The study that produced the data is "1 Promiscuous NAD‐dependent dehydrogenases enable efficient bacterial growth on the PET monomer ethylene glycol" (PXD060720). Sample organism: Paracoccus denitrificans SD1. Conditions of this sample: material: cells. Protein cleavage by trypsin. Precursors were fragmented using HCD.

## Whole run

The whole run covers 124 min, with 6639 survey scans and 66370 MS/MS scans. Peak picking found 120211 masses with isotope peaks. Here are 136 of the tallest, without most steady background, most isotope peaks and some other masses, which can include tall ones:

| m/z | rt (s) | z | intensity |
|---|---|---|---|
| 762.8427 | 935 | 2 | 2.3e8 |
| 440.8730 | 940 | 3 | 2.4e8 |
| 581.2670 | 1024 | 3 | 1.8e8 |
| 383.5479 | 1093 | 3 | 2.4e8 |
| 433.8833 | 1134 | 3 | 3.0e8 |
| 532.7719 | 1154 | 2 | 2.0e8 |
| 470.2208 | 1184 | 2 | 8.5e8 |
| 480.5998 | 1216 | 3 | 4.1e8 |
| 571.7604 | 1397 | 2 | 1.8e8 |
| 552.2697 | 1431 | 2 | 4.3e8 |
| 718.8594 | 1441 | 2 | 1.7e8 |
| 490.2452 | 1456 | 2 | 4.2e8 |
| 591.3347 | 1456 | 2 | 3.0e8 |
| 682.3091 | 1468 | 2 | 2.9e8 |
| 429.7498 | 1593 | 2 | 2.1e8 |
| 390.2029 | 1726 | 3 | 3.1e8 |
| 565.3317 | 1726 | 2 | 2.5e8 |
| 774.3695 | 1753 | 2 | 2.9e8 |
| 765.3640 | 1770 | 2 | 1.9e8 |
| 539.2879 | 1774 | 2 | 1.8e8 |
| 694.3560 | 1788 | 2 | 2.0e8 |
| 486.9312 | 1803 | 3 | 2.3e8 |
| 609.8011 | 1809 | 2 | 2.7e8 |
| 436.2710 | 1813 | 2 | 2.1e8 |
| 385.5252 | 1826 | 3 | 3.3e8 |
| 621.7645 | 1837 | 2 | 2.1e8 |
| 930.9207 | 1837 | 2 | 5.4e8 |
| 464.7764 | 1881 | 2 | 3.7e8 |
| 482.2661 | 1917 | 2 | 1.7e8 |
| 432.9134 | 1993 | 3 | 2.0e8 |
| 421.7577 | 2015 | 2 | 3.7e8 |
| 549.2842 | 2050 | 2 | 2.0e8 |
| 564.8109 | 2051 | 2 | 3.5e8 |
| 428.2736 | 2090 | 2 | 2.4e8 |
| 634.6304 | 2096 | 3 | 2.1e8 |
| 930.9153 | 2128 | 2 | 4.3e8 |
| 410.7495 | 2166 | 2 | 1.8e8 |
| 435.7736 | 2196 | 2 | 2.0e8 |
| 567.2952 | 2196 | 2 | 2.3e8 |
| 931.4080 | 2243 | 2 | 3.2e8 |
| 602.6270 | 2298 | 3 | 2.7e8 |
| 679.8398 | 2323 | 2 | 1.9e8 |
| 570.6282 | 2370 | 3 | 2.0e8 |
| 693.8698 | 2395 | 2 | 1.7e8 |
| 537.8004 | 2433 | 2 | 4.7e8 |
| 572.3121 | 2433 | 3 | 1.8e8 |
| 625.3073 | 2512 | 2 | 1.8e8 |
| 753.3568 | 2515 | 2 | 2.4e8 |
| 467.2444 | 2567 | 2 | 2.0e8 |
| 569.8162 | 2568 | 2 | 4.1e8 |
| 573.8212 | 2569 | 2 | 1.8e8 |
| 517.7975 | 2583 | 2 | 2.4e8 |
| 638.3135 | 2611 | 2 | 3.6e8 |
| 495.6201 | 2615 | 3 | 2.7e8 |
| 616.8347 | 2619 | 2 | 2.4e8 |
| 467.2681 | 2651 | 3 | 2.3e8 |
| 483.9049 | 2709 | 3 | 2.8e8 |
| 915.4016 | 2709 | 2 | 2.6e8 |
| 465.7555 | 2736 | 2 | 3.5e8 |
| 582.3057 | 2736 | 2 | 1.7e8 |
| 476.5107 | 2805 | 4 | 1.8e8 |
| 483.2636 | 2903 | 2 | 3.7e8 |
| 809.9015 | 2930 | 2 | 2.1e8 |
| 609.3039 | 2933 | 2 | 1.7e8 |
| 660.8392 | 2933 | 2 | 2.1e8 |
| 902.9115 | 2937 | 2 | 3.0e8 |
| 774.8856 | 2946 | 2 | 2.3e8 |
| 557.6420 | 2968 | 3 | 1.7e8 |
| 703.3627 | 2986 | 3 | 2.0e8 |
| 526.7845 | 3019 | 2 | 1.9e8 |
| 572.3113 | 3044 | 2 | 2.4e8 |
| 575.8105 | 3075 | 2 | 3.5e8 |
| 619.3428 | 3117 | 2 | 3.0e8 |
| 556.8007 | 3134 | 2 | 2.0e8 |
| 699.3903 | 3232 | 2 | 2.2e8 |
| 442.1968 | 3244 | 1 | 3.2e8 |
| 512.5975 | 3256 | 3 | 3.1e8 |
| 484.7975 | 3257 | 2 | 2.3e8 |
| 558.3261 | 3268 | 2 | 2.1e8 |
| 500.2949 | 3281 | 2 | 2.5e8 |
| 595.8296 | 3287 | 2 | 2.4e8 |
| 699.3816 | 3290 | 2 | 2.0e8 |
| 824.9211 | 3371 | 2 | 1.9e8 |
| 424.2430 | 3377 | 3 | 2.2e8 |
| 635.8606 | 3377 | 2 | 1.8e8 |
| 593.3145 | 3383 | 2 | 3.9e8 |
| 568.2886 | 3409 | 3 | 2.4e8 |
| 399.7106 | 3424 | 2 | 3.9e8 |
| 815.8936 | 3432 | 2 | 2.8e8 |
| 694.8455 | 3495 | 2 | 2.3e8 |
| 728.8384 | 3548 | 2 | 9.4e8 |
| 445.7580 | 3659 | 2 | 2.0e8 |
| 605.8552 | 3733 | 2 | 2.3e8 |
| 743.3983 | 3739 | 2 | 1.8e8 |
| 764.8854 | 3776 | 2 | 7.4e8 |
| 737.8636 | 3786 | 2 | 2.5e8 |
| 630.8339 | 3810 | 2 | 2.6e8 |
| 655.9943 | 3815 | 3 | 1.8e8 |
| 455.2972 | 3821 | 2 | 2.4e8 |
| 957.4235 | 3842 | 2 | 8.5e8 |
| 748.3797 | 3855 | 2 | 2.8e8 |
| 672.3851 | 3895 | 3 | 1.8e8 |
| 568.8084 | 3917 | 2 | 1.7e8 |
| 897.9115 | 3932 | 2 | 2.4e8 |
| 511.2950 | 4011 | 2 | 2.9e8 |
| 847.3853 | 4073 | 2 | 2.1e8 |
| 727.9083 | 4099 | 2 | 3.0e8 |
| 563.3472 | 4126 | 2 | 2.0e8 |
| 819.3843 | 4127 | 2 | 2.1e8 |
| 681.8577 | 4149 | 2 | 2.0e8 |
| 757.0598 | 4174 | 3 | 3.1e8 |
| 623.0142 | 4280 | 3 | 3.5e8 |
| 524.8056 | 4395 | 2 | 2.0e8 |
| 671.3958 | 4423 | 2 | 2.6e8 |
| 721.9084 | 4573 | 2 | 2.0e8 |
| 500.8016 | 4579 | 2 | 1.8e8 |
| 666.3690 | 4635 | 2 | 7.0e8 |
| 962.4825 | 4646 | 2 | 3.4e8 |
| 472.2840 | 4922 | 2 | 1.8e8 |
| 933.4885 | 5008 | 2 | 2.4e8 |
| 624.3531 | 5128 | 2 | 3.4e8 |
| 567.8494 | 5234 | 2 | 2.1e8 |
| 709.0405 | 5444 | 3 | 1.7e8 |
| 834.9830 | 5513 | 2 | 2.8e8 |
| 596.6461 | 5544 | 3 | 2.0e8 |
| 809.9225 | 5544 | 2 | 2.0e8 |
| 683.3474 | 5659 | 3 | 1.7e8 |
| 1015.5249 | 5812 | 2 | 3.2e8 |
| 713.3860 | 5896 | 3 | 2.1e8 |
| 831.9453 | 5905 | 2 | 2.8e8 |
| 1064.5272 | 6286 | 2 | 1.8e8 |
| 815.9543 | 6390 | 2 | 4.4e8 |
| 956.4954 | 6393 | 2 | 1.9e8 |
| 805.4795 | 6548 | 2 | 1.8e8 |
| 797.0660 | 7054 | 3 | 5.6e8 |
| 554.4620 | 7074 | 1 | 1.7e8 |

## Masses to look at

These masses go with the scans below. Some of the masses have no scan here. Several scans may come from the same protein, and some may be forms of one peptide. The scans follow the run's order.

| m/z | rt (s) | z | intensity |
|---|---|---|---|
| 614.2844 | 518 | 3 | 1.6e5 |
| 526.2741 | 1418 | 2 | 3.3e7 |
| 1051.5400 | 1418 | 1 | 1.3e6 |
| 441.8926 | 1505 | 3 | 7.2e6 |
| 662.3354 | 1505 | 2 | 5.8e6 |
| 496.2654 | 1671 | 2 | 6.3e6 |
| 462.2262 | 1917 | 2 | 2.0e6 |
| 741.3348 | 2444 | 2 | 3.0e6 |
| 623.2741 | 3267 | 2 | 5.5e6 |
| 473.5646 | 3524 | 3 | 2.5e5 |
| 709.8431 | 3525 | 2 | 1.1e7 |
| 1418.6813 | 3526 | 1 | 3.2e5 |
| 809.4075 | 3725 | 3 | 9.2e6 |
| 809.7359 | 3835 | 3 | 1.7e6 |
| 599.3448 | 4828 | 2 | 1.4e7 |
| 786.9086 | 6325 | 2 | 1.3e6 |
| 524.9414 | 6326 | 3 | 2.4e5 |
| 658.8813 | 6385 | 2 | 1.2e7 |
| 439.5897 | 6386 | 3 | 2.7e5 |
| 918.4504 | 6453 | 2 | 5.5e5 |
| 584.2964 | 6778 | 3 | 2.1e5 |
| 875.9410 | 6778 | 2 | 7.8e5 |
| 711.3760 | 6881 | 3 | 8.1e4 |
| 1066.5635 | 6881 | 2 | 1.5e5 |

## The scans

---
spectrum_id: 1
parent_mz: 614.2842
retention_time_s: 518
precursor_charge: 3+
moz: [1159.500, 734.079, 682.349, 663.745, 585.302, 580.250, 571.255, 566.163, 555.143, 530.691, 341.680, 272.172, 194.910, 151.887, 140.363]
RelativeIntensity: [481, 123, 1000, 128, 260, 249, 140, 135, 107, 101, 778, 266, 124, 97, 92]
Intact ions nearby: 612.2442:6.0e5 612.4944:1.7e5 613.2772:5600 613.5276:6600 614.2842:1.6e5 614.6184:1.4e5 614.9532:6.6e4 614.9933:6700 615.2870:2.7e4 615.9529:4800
Fragment assignments:
mz,ion
272.172,y2
341.680,y6 2+
571.255,b10-H2O 2+
580.250,b10 2+
585.302,y5
682.349,y6
1159.500,b10
Interpretation: NDTDRNEGKEPPSEPR 60%
From: Endonuclease (Pden_2088, A1B3T6), if the peptide is right

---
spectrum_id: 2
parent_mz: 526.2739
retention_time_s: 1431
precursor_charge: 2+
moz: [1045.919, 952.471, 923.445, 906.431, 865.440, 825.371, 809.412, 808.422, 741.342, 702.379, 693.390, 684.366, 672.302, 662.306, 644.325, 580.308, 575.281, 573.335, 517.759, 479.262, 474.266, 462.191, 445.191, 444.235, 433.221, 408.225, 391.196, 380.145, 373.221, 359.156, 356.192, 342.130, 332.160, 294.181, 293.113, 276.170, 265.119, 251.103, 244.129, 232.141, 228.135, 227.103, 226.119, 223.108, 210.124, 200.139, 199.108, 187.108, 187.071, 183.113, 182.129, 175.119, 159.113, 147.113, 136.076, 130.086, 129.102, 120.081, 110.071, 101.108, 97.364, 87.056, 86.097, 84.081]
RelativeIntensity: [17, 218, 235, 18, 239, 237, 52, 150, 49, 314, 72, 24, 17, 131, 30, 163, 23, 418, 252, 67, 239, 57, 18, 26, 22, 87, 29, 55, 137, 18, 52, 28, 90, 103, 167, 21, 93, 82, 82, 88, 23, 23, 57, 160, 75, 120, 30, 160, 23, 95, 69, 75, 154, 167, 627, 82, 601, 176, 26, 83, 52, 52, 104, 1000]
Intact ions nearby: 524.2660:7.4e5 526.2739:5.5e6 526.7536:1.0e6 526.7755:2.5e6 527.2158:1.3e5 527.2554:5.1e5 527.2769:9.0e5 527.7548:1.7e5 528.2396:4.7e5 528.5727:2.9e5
Fragment assignments:
mz,ion
84.081,imm. K-NH3
86.097,imm. L/I
87.056,imm. N
101.108,a1
120.081,imm. F
129.102,y1-H2O
130.086,y1-NH3
147.113,y1
226.119,b2-H2O
227.103,b2-NH3
244.129,b2
276.170,y2-H2O
294.181,y2
342.130,b3-NH3
359.156,b3
391.196,y3-NH3
408.225,y3
445.191,internal DDIT
479.262,y4
517.759,precursor-NH3 2+
580.308,y5
644.325,b6
693.390,y6
741.342,b7-NH3
808.422,y7
923.445,y8
Interpretation: KDDITANFK 99%
From: Endonuclease (Pden_2088, A1B3T6)
Another precursor seems to contribute: VSYEVTPTR (2+, m/z 526.27): y1 175.119, b2 187.108, y3 373.221, y4 474.266, y5 573.335, y6 702.379, y7 865.440, y8 952.471

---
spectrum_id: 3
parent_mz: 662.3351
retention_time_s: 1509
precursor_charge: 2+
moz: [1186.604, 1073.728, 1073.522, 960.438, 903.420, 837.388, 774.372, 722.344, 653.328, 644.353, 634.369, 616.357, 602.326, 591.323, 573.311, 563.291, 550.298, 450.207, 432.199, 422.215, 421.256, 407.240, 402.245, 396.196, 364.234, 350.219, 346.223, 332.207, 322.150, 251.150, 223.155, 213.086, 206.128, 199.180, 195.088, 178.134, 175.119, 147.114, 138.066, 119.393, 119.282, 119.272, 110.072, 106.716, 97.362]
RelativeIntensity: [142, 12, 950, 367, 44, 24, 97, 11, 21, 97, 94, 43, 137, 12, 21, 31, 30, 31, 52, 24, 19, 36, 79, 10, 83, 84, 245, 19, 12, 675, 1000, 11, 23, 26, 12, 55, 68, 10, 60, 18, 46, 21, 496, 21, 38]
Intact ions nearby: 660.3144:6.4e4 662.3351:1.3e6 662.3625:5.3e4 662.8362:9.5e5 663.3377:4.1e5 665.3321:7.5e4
Fragment assignments:
mz,ion
110.072,imm. H
175.119,y1
223.155,a2
251.150,b2
346.223,b3-H2O
364.234,b3
402.245,y4
421.256,b4
550.298,b5
602.326,y6
653.328,precursor-H2O 2+
722.344,b7
774.372,y8
903.420,y9
960.438,y10
1073.522,y11
1186.604,y12
Interpretation: HILGEGDAEAGVR 99%
From: Endonuclease (Pden_2088, A1B3T6)

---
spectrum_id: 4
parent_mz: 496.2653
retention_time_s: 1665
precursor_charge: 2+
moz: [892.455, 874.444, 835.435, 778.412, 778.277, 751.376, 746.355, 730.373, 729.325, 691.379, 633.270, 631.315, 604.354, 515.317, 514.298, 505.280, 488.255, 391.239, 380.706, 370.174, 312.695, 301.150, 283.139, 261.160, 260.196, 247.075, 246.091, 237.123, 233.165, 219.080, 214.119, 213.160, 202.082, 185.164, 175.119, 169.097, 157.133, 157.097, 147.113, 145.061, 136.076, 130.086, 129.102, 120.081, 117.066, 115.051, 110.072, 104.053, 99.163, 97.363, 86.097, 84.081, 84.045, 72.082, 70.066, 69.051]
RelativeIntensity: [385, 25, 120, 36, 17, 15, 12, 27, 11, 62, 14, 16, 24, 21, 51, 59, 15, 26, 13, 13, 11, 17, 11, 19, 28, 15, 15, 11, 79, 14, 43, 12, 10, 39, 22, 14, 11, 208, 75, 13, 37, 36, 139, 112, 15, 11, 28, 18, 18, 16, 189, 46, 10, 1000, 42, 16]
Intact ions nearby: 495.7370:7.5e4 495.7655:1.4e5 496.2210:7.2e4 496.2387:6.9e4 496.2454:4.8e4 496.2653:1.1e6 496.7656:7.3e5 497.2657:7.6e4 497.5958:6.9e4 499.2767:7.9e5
Fragment assignments:
mz,ion
72.082,imm. V
84.081,imm. K-NH3
86.097,imm. L/I
104.053,imm. M
115.051,internal GG
117.066,internal GS-CO
129.102,a2
130.086,y1-NH3
145.061,internal GS
147.113,y1
157.097,b2
202.082,internal GGS
214.119,b3
246.091,internal NM
260.196,y2
283.139,b4-H2O
301.150,b4
370.174,b5-H2O
380.706,y7-H2O 2+
391.239,y3
488.255,y4-NH3
505.280,y4
604.354,y5
691.379,y6
778.412,y7
835.435,y8
874.444,y9-H2O
892.455,y9
Interpretation: VGGSSVNMLK 99%
From: Endonuclease (Pden_2088, A1B3T6)

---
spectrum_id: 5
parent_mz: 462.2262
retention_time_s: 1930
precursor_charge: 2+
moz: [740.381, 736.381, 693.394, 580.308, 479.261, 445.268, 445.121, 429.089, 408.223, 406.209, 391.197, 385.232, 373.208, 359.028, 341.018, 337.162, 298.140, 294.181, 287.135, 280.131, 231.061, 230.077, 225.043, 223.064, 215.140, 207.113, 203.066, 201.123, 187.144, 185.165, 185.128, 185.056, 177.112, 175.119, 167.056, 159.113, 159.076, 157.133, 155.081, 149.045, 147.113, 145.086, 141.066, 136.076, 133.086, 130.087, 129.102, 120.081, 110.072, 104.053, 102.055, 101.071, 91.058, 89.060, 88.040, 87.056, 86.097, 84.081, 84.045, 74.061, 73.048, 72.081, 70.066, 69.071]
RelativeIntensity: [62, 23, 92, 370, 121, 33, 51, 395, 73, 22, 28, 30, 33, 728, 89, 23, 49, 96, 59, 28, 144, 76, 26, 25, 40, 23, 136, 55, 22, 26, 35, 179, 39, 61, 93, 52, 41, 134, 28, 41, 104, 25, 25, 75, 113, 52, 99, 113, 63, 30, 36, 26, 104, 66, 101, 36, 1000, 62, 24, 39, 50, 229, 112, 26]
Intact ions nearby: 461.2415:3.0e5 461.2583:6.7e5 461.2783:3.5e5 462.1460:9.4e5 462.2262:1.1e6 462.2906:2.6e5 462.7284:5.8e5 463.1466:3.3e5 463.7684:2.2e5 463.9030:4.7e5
Relative to scan 2, this peptide measures about 128.10 Da lighter. Recurring here: scan 2's y1, y2, y3, y4, y5 and y6. Shifted by that mass: that scan's b3 to 231.061 (b2 here).
Fragment assignments:
mz,ion
74.061,imm. T
84.081,imm. K-NH3
86.097,imm. L/I
87.056,imm. N
88.040,a1
120.081,imm. F
129.102,y1-H2O
130.087,y1-NH3
147.113,y1
203.066,a2
231.061,b2
287.135,internal TAN
294.181,y2
391.197,y3-NH3
408.223,y3
479.261,y4
580.308,y5
693.394,y6
Interpretation: DDITANFK 99%
From: Endonuclease (Pden_2088, A1B3T6)

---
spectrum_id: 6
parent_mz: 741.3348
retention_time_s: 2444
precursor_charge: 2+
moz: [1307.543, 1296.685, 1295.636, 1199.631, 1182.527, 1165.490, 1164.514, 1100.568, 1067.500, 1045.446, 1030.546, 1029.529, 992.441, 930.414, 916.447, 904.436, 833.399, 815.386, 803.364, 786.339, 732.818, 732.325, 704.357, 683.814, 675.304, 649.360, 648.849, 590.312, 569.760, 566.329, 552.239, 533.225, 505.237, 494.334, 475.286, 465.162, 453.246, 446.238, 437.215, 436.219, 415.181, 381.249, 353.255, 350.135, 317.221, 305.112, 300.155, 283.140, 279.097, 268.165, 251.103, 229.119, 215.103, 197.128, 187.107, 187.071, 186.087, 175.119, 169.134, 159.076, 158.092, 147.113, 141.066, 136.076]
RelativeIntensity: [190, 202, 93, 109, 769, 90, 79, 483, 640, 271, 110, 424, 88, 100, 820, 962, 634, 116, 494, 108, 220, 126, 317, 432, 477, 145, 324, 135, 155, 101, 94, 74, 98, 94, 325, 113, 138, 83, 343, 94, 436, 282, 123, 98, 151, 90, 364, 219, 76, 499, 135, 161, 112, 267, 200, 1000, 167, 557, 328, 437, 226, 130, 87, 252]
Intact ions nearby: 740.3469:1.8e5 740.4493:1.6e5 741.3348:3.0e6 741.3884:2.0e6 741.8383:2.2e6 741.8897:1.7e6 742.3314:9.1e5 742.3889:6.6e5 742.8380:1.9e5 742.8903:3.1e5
Fragment assignments:
mz,ion
136.076,imm. Y
147.113,y1
159.076,a2
187.071,b2
229.119,internal LD
251.103,internal DY-CO
279.097,internal DY
300.155,b3
317.221,y3
350.135,internal DYA
415.181,b4
475.286,y5
590.312,y6
704.357,y7
815.386,y8-H2O
833.399,y8
904.436,y9
1067.500,y10
1164.514,y11-H2O
1165.490,y11-NH3
1182.527,y11
Interpretation: DALDYAENDGTGLK 90%
From: Endonuclease (Pden_2088, A1B3T6)

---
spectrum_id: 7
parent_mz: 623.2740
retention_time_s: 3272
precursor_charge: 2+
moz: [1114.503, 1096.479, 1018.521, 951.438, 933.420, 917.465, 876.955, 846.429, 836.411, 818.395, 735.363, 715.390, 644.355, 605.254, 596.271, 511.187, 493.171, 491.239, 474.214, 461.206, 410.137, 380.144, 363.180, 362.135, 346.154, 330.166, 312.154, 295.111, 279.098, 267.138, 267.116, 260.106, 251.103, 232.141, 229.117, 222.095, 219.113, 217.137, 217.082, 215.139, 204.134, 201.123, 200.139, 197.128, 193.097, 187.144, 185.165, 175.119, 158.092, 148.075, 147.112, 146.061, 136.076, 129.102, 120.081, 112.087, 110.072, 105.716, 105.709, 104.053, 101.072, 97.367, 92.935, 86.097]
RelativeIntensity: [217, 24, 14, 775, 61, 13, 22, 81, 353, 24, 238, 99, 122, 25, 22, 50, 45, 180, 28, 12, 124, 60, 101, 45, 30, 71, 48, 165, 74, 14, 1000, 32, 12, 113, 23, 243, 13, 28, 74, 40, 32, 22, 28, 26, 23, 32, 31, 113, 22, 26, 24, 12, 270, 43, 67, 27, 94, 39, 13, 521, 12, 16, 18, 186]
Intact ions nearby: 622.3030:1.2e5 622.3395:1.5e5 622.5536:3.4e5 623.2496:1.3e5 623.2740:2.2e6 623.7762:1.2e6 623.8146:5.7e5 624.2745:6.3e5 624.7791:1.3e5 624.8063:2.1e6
Fragment assignments:
mz,ion
86.097,imm. L/I
101.072,imm. Q
104.053,imm. M
112.087,imm. R-NH3
136.076,imm. Y
158.092,y1-NH3
175.119,y1
187.144,internal TL-CO
197.128,internal TL-H2O
215.139,internal TL
217.082,internal DT
232.141,y2
251.103,internal YD-CO
260.106,internal MQ
267.116,a2
279.098,internal YD
295.111,b2
312.154,internal DTL-H2O
330.166,internal DTL
346.154,y3-NH3
362.135,internal YDT-H2O
363.180,y3
380.144,internal YDT
410.137,b3
461.206,internal DTLM
474.214,y4-NH3
491.239,y4
493.171,b4-H2O
511.187,b4
605.254,y5-NH3
735.363,y6
818.395,y7-H2O
836.411,y7
933.420,y8-H2O
951.438,y8
1114.503,y9
Interpretation: MYDTLMQMGR 99%
From: Endonuclease (Pden_2088, A1B3T6)

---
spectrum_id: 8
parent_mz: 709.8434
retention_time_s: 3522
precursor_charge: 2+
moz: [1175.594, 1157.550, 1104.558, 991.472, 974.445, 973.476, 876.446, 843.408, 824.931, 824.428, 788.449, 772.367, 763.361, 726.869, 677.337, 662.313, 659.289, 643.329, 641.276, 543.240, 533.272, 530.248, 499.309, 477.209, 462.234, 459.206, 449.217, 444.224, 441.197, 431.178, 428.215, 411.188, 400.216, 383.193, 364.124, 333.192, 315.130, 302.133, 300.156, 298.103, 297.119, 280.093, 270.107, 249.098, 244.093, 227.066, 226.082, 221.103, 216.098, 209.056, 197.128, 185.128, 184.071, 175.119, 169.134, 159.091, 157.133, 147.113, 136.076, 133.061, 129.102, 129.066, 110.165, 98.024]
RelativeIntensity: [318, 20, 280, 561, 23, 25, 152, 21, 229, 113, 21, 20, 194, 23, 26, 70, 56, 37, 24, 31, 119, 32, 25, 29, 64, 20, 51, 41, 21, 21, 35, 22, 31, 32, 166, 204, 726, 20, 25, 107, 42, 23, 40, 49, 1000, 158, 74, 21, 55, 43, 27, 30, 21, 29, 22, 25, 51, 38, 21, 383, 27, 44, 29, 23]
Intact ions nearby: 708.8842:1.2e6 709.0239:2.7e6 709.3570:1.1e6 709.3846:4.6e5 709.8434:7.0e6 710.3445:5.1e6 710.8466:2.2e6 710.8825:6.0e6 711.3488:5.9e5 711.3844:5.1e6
Fragment assignments:
mz,ion
129.102,y1-H2O
147.113,y1
157.133,internal AI-CO
159.091,imm. W
185.128,internal AI
216.098,a2
226.082,b2-H2O
227.066,b2-NH3
244.093,b2
297.119,b3-H2O
298.103,b3-NH3
300.156,internal AID
302.133,internal TEA
315.130,b3
333.192,y2
400.216,a4
411.188,b4-NH3
428.215,b4
431.178,internal TEAE
444.224,y3-H2O
459.206,internal DLTE
462.234,y3
533.272,y4
543.240,b5
643.329,y11-H2O 2+
662.313,y5
763.361,y6
876.446,y7
974.445,y8-NH3
991.472,y8
1104.558,y9
1175.594,y10
Interpretation: DQAIDLTEAEWK 99%
From: Endonuclease (Pden_2088, A1B3T6)

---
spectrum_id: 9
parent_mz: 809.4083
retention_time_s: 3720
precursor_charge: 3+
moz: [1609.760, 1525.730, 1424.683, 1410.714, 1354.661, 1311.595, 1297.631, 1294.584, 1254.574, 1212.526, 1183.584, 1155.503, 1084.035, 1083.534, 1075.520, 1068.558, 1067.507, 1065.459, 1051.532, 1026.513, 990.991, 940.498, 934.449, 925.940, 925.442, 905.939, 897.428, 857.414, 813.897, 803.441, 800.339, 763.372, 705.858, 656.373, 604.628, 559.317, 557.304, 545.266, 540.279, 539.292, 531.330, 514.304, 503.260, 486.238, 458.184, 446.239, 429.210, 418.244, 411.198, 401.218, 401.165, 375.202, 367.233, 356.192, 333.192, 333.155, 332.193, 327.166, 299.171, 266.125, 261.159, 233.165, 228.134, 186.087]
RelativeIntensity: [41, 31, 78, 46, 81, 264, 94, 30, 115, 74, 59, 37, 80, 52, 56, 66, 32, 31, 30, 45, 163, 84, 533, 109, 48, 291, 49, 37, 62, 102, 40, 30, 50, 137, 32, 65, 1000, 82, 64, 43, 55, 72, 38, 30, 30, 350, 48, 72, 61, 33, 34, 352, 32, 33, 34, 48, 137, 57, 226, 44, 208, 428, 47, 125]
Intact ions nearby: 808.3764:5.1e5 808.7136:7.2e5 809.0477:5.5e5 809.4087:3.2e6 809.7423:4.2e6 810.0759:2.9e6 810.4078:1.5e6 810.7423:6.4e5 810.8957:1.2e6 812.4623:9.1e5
Fragment assignments:
mz,ion
186.087,internal NA
228.134,internal IN
233.165,a2
261.159,b2
266.125,internal QH
299.171,internal INA
332.193,y3
356.192,internal NALG
375.202,b3
401.165,internal PSTD
411.198,internal PQGQ
418.244,a4
429.210,b4-NH3
446.239,b4
458.184,internal DLND
540.279,y5-NH3
557.304,y5
656.373,y6
705.858,y12 2+
763.372,y13 2+
803.441,y7
813.897,y14 2+
857.414,y15 2+
897.428,y16-NH3 2+
905.939,y16 2+
925.442,y17-H2O 2+
925.940,y17-NH3 2+
934.449,y17 2+
940.498,y8
990.991,y18 2+
1026.513,y19 2+
1051.532,y9-NH3
1068.558,y9
1083.534,y20 2+
1084.035,y20 2+ M+1
1183.584,y10
1297.631,y11
1410.714,y12
1525.730,y13
1609.760,y14-NH3
Interpretation: FINALGPSTDLNDQHFVPQGQK 99%
From: Endonuclease (Pden_2088, A1B3T6)

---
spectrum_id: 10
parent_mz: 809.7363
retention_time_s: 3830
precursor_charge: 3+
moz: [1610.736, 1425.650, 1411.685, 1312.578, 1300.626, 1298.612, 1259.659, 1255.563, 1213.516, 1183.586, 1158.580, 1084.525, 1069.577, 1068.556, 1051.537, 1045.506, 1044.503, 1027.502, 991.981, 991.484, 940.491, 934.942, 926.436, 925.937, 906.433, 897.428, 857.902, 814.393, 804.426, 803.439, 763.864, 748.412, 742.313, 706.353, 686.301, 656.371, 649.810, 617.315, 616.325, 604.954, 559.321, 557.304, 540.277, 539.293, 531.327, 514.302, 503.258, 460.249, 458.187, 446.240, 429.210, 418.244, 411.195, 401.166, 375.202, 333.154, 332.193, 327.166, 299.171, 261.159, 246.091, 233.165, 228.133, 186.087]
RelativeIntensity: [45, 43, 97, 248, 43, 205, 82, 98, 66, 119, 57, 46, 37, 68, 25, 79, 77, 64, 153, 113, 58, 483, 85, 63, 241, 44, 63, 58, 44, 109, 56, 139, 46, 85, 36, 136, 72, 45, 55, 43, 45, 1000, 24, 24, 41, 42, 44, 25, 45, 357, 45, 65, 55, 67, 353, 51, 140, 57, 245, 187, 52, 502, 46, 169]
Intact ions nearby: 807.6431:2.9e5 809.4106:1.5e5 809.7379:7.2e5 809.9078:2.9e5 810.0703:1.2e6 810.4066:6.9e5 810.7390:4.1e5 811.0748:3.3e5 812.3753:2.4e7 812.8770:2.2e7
Against scan 9, the neutral mass is about 0.98 Da heavier. Recurring here: scan 9's b4, y3, y5, y6, y7, y8, y9 and y10. Moved by the same mass, divided by the ion's charge: scan 9's y11 to 1298.612, y12 to 1411.685, y12 2+ to 706.353, y13 2+ to 763.864, y14 2+ to 814.393.
Fragment assignments:
mz,ion
186.087,internal NA
228.133,internal IN
233.165,a2
261.159,b2
299.171,internal INA
332.193,y3
375.202,b3
401.166,internal PSTD
411.195,internal PQGQ
418.244,a4
429.210,b4-NH3
446.240,b4
460.249,y4
531.327,a5
540.277,y5-NH3
557.304,y5
559.321,b5
649.810,y11 2+
656.371,y6
706.353,y12 2+
763.864,y13 2+
803.439,y7
814.393,y14 2+
857.902,y15 2+
897.428,y16-H2O 2+
906.433,y16 2+
925.937,y17-H2O 2+
926.436,y17-NH3 2+
934.942,y17 2+
940.491,y8
991.484,y18 2+
991.981,y18 2+ M+1
1051.537,y9-NH3
1068.556,y9
1183.586,y10
1298.612,y11
1411.685,y12
1610.736,y14-NH3
Interpretation: FINALGPSTDLN(deam)DQHFVPQGQK 99%
From: Endonuclease (Pden_2088, A1B3T6)

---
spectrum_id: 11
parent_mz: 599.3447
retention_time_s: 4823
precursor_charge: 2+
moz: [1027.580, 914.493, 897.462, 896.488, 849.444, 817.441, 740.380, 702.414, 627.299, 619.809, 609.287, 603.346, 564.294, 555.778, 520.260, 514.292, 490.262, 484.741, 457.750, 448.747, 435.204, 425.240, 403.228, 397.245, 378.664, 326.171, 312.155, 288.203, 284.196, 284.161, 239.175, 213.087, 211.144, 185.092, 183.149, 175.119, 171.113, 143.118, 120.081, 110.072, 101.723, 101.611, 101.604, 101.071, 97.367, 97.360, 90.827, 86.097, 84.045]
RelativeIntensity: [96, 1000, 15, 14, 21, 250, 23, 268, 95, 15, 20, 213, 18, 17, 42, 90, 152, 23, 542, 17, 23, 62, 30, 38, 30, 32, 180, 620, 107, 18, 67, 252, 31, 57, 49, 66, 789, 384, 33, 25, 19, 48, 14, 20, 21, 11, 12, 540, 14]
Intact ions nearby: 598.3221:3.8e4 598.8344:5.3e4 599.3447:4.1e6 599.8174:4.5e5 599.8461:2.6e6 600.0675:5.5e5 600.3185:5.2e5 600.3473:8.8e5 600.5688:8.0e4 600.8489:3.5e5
Fragment assignments:
mz,ion
86.097,imm. L/I
143.118,a2
171.113,b2
175.119,y1
183.149,internal LP-CO
185.092,internal PD-CO
211.144,internal LP
213.087,internal PD
284.196,b3
288.203,y2
312.155,internal PDV
326.171,internal LPD
403.228,y3
425.240,internal VLPD
448.747,y8-H2O 2+
457.750,y8 2+
490.262,y4
514.292,y9 2+
603.346,y5
627.299,internal PDVLSD
702.414,y6
817.441,y7
896.488,y8-H2O
897.462,y8-NH3
914.493,y8
1027.580,y9
Interpretation: AVLPDVLSDIR 99%
From: Endonuclease (Pden_2088, A1B3T6)

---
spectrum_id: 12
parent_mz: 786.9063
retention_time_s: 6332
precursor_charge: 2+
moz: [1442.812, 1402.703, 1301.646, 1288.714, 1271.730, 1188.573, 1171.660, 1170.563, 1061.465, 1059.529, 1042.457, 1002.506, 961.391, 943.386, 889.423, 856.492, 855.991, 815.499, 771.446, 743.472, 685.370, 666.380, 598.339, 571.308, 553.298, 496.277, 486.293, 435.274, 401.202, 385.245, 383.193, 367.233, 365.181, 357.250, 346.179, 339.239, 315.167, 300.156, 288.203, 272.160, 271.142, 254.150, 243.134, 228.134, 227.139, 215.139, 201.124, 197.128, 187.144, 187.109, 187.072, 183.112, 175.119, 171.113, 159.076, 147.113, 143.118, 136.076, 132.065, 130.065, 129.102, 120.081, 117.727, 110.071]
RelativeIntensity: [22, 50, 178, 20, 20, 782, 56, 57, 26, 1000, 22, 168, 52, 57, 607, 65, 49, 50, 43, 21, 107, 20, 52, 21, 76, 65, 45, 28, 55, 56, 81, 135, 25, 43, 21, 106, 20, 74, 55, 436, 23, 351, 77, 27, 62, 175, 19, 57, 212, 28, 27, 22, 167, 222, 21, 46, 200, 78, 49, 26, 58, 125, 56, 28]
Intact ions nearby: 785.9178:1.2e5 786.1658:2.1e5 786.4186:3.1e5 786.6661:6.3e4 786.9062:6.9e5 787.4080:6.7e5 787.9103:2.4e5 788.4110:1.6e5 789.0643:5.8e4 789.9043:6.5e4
Fragment assignments:
mz,ion
120.081,imm. F
136.076,imm. Y
143.118,a2
159.076,internal EG-CO
171.113,b2
175.119,y1
187.072,internal EG
187.144,internal LT-CO
197.128,internal LT-H2O
215.139,internal LT
243.134,internal LE
254.150,b3-H2O
272.160,b3
288.203,y2
300.156,internal LEG
357.250,a4
367.233,b4-H2O
385.245,b4
401.202,internal TLEG
435.274,y3
496.277,b5-H2O
553.298,b6-H2O
571.308,b6
598.339,y4
666.380,b7-H2O
685.370,y5
889.423,y7
1002.506,y8
1059.529,y9
1170.563,y10-H2O
1188.573,y10
1301.646,y11
1402.703,y12
Interpretation: GLTLEGLCTSYFLR 90%
From: Endonuclease (Pden_2088, A1B3T6)

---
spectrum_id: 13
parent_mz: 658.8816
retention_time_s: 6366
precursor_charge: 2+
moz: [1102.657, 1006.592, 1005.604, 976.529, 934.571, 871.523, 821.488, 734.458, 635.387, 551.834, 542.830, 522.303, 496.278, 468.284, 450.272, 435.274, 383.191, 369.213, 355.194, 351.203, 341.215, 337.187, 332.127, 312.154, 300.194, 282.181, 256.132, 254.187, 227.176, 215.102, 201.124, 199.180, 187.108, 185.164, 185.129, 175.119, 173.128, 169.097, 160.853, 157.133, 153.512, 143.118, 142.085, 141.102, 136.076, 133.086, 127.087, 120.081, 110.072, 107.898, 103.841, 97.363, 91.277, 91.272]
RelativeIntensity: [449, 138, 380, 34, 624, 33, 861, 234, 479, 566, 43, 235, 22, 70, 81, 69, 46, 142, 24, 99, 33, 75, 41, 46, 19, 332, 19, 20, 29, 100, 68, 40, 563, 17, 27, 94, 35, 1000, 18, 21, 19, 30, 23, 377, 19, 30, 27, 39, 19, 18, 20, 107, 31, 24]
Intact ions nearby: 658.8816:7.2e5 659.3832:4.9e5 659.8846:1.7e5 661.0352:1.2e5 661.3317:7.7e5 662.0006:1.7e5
Fragment assignments:
mz,ion
120.081,imm. F
141.102,internal PA-CO
157.133,internal AL-CO
169.097,internal PA
173.128,internal LS-CO
175.119,y1
185.129,internal AL
187.108,a2
201.124,internal LS
215.102,b2
282.181,internal PAL
300.194,internal LSV
312.154,b3
355.194,a4
369.213,internal PALS
383.191,b4
435.274,y3
468.284,a5
496.278,b5
522.303,y4
542.830,y10-H2O 2+
551.834,y10 2+
635.387,y5
734.458,y6
821.488,y7
934.571,y8
1005.604,y9
1102.657,y10
Interpretation: DVPALSVISFLR 99%
From: Endonuclease (Pden_2088, A1B3T6)

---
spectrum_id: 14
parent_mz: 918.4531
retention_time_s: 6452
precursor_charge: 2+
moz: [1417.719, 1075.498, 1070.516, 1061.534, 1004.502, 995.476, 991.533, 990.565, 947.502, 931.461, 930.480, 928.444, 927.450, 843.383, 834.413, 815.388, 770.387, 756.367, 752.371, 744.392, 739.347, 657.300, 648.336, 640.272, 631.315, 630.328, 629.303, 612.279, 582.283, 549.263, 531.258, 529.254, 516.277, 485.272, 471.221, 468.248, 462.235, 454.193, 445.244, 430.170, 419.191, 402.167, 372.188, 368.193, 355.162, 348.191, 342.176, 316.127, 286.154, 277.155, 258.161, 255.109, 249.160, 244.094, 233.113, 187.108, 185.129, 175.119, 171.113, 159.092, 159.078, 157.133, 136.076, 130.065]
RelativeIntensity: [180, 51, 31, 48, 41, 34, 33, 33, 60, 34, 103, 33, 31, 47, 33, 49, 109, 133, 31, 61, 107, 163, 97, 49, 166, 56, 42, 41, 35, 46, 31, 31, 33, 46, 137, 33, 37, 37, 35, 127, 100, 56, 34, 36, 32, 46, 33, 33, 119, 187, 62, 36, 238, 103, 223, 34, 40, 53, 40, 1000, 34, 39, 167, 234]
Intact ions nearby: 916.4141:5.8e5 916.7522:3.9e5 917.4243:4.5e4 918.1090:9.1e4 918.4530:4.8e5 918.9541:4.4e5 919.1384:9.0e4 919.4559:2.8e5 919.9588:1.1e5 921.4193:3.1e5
Fragment assignments:
mz,ion
136.076,imm. Y
157.133,internal IA-CO
159.092,imm. W
171.113,internal GL
185.129,internal IA
187.108,internal SV
233.113,y2
244.094,internal NE
249.160,a2
258.161,internal WV-CO
277.155,b2
286.154,internal WV
316.127,internal EW
342.176,internal GGLN
348.191,b3
372.188,internal ANSV
419.191,y3
430.170,internal NEW
462.235,b4
531.258,b5-H2O
549.263,b5
630.328,b6-H2O
631.315,b6-NH3
648.336,b6
744.392,b7-NH3
930.480,b8-NH3
947.502,b8
1004.502,b9
1061.534,b10
1075.498,y9
1417.719,b13
Interpretation: YIANSVLWGGLNEWVD 99%
From: Endonuclease (Pden_2088, A1B3T6)

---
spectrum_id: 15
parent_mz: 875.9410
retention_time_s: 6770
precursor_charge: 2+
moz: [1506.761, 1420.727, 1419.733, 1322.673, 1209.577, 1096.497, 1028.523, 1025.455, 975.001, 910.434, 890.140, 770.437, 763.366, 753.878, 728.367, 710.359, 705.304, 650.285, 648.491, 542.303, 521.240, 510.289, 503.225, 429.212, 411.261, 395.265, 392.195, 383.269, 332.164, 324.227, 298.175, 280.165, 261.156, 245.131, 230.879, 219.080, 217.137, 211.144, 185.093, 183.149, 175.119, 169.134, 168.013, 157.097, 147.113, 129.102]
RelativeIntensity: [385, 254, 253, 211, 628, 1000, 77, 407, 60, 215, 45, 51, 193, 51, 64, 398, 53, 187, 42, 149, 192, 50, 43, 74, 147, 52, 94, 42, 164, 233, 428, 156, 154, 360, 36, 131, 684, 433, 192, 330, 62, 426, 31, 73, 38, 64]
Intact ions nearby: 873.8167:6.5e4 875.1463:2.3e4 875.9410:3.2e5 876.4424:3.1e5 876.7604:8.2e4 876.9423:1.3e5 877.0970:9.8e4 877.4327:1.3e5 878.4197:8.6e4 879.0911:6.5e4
Fragment assignments:
mz,ion
129.102,y1-H2O
147.113,y1
157.097,internal SP-CO
183.149,internal PL-CO
185.093,internal SP
211.144,internal PL
217.137,a2
219.080,internal MS
245.131,b2
261.156,y2
280.165,internal SPL-H2O
298.175,internal SPL
324.227,internal PLI
332.164,b3
392.195,y3
395.265,internal PLIA
411.261,internal SPLI
429.212,b4
503.225,y4-H2O
510.289,internal PLIAD
521.240,y4
542.303,b5
650.285,y5
710.359,y12 2+
753.878,y13 2+
763.366,y6
910.434,y7
1025.455,y8
1096.497,y9
1209.577,y10
1322.673,y11
1419.733,y12
1420.727,y12 M+1
1506.761,y13
Interpretation: IMSPLIADFIEEMNK 99%
From: Endonuclease (Pden_2088, A1B3T6)

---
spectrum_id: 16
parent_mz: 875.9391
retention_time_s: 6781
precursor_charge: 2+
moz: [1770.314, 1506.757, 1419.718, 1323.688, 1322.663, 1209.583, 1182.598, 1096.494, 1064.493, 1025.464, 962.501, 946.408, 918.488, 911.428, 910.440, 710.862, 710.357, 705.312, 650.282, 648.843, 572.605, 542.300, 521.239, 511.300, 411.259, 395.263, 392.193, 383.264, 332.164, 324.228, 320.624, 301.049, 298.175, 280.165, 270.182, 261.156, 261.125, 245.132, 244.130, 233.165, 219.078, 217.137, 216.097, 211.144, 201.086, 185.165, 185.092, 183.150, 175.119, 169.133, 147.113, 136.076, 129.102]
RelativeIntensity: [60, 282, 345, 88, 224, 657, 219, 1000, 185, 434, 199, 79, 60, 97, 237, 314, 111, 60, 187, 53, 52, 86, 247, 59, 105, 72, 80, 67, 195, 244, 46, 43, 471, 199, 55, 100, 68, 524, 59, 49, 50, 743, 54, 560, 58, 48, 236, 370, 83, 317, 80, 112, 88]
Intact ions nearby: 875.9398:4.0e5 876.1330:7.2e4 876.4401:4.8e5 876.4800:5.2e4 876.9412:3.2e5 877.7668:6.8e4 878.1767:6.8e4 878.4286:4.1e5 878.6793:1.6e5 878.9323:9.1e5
The same precursor as scan 15 and at about the same time. Shared peaks include scan 15's y7, y8, y9, y10, y11, y12, y12 2+ and y13.
Fragment assignments:
mz,ion
129.102,y1-H2O
147.113,y1
183.150,internal PL-CO
185.092,internal SP
211.144,internal PL
217.137,a2
219.078,internal MS
244.130,y2-NH3
245.132,b2
261.156,y2
280.165,internal SPL-H2O
298.175,internal SPL
324.228,internal PLI
332.164,b3
392.193,y3
395.263,internal PLIA
411.259,internal SPLI
521.239,y4
542.300,b5
650.282,y5
710.357,y12 2+
910.440,y7
1025.464,y8
1096.494,y9
1209.583,y10
1322.663,y11
1419.718,y12
1506.757,y13
Interpretation: IMSPLIADFIEEMNK 99%
From: Endonuclease (Pden_2088, A1B3T6)

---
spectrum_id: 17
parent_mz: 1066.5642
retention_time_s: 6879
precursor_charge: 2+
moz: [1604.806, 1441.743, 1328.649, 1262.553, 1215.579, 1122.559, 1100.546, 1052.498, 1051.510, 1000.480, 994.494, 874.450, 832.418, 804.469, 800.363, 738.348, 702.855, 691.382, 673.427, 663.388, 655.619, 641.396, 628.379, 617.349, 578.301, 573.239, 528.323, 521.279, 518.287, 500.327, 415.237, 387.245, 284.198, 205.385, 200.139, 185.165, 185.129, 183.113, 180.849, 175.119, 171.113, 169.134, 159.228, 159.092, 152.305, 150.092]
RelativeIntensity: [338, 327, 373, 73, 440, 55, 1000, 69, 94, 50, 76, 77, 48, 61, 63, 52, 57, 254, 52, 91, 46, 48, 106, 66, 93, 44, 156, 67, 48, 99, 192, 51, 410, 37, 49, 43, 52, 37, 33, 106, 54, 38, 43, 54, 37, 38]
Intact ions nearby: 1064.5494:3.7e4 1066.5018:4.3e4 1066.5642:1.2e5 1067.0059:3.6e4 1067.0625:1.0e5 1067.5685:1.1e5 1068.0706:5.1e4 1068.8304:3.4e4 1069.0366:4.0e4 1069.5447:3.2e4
Fragment assignments:
mz,ion
171.113,b2
284.198,b3
387.245,a4
415.237,b4
500.327,a5
518.287,y4
521.279,internal LMLY
528.323,b5
617.349,y5
663.388,a6
691.382,b6
804.469,b7
874.450,y8
1100.546,y10
1215.579,y11
1328.649,y12
1441.743,y13
1604.806,y14
Interpretation: GLLMLYLLDPEGAEVEELK 99%
From: Endonuclease (Pden_2088, A1B3T6)

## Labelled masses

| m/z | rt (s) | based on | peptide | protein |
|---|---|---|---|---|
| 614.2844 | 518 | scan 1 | NDTDRNEGKEPPSEPR (uncertain) | Endonuclease (A1B3T6), if the peptide is right |
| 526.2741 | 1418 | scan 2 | KDDITANFK | Endonuclease (A1B3T6) |
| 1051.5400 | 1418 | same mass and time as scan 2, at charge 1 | KDDITANFK | Endonuclease (A1B3T6) |
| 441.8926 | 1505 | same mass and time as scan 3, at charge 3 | HILGEGDAEAGVR | Endonuclease (A1B3T6) |
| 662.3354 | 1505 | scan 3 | HILGEGDAEAGVR | Endonuclease (A1B3T6) |
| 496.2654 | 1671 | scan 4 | VGGSSVNMLK | Endonuclease (A1B3T6) |
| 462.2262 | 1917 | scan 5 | DDITANFK | Endonuclease (A1B3T6) |
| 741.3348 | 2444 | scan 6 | DALDYAENDGTGLK | Endonuclease (A1B3T6) |
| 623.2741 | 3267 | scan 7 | MYDTLMQMGR | Endonuclease (A1B3T6) |
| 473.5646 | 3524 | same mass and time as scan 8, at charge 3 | DQAIDLTEAEWK | Endonuclease (A1B3T6) |
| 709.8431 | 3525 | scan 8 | DQAIDLTEAEWK | Endonuclease (A1B3T6) |
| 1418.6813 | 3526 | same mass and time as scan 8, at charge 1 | DQAIDLTEAEWK | Endonuclease (A1B3T6) |
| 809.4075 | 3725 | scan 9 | FINALGPSTDLNDQHFVPQGQK | Endonuclease (A1B3T6) |
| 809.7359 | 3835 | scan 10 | FINALGPSTDLN(deam)DQHFVPQGQK | Endonuclease (A1B3T6) |
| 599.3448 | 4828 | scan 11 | AVLPDVLSDIR | Endonuclease (A1B3T6) |
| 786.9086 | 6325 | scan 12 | GLTLEGLCTSYFLR | Endonuclease (A1B3T6) |
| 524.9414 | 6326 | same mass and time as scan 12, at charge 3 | GLTLEGLCTSYFLR | Endonuclease (A1B3T6) |
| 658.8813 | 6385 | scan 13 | DVPALSVISFLR | Endonuclease (A1B3T6) |
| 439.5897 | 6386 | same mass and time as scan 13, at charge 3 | DVPALSVISFLR | Endonuclease (A1B3T6) |
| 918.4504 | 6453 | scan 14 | YIANSVLWGGLNEWVD | Endonuclease (A1B3T6) |
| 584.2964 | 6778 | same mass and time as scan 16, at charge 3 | IMSPLIADFIEEMNK | Endonuclease (A1B3T6) |
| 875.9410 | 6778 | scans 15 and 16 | IMSPLIADFIEEMNK | Endonuclease (A1B3T6) |
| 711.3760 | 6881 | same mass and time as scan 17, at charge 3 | GLLMLYLLDPEGAEVEELK | Endonuclease (A1B3T6) |
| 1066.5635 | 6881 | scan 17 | GLLMLYLLDPEGAEVEELK | Endonuclease (A1B3T6) |

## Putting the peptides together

- Scans 2, 3, 4, 5, 6, 7, 8, 9, 10, 11, 12, 13, 14, 15, 16 and 17: 14 peptides of Endonuclease (Pden_2088, A1B3T6). These scans cover residues 537-547, 557-570, 582-595, 599-608, 701-709, 714-735, 743-754, 765-779, 804-813, 834-845, 878-890, 896-914 and 940-955 of its 955 residues. Scan 1 may belong here too.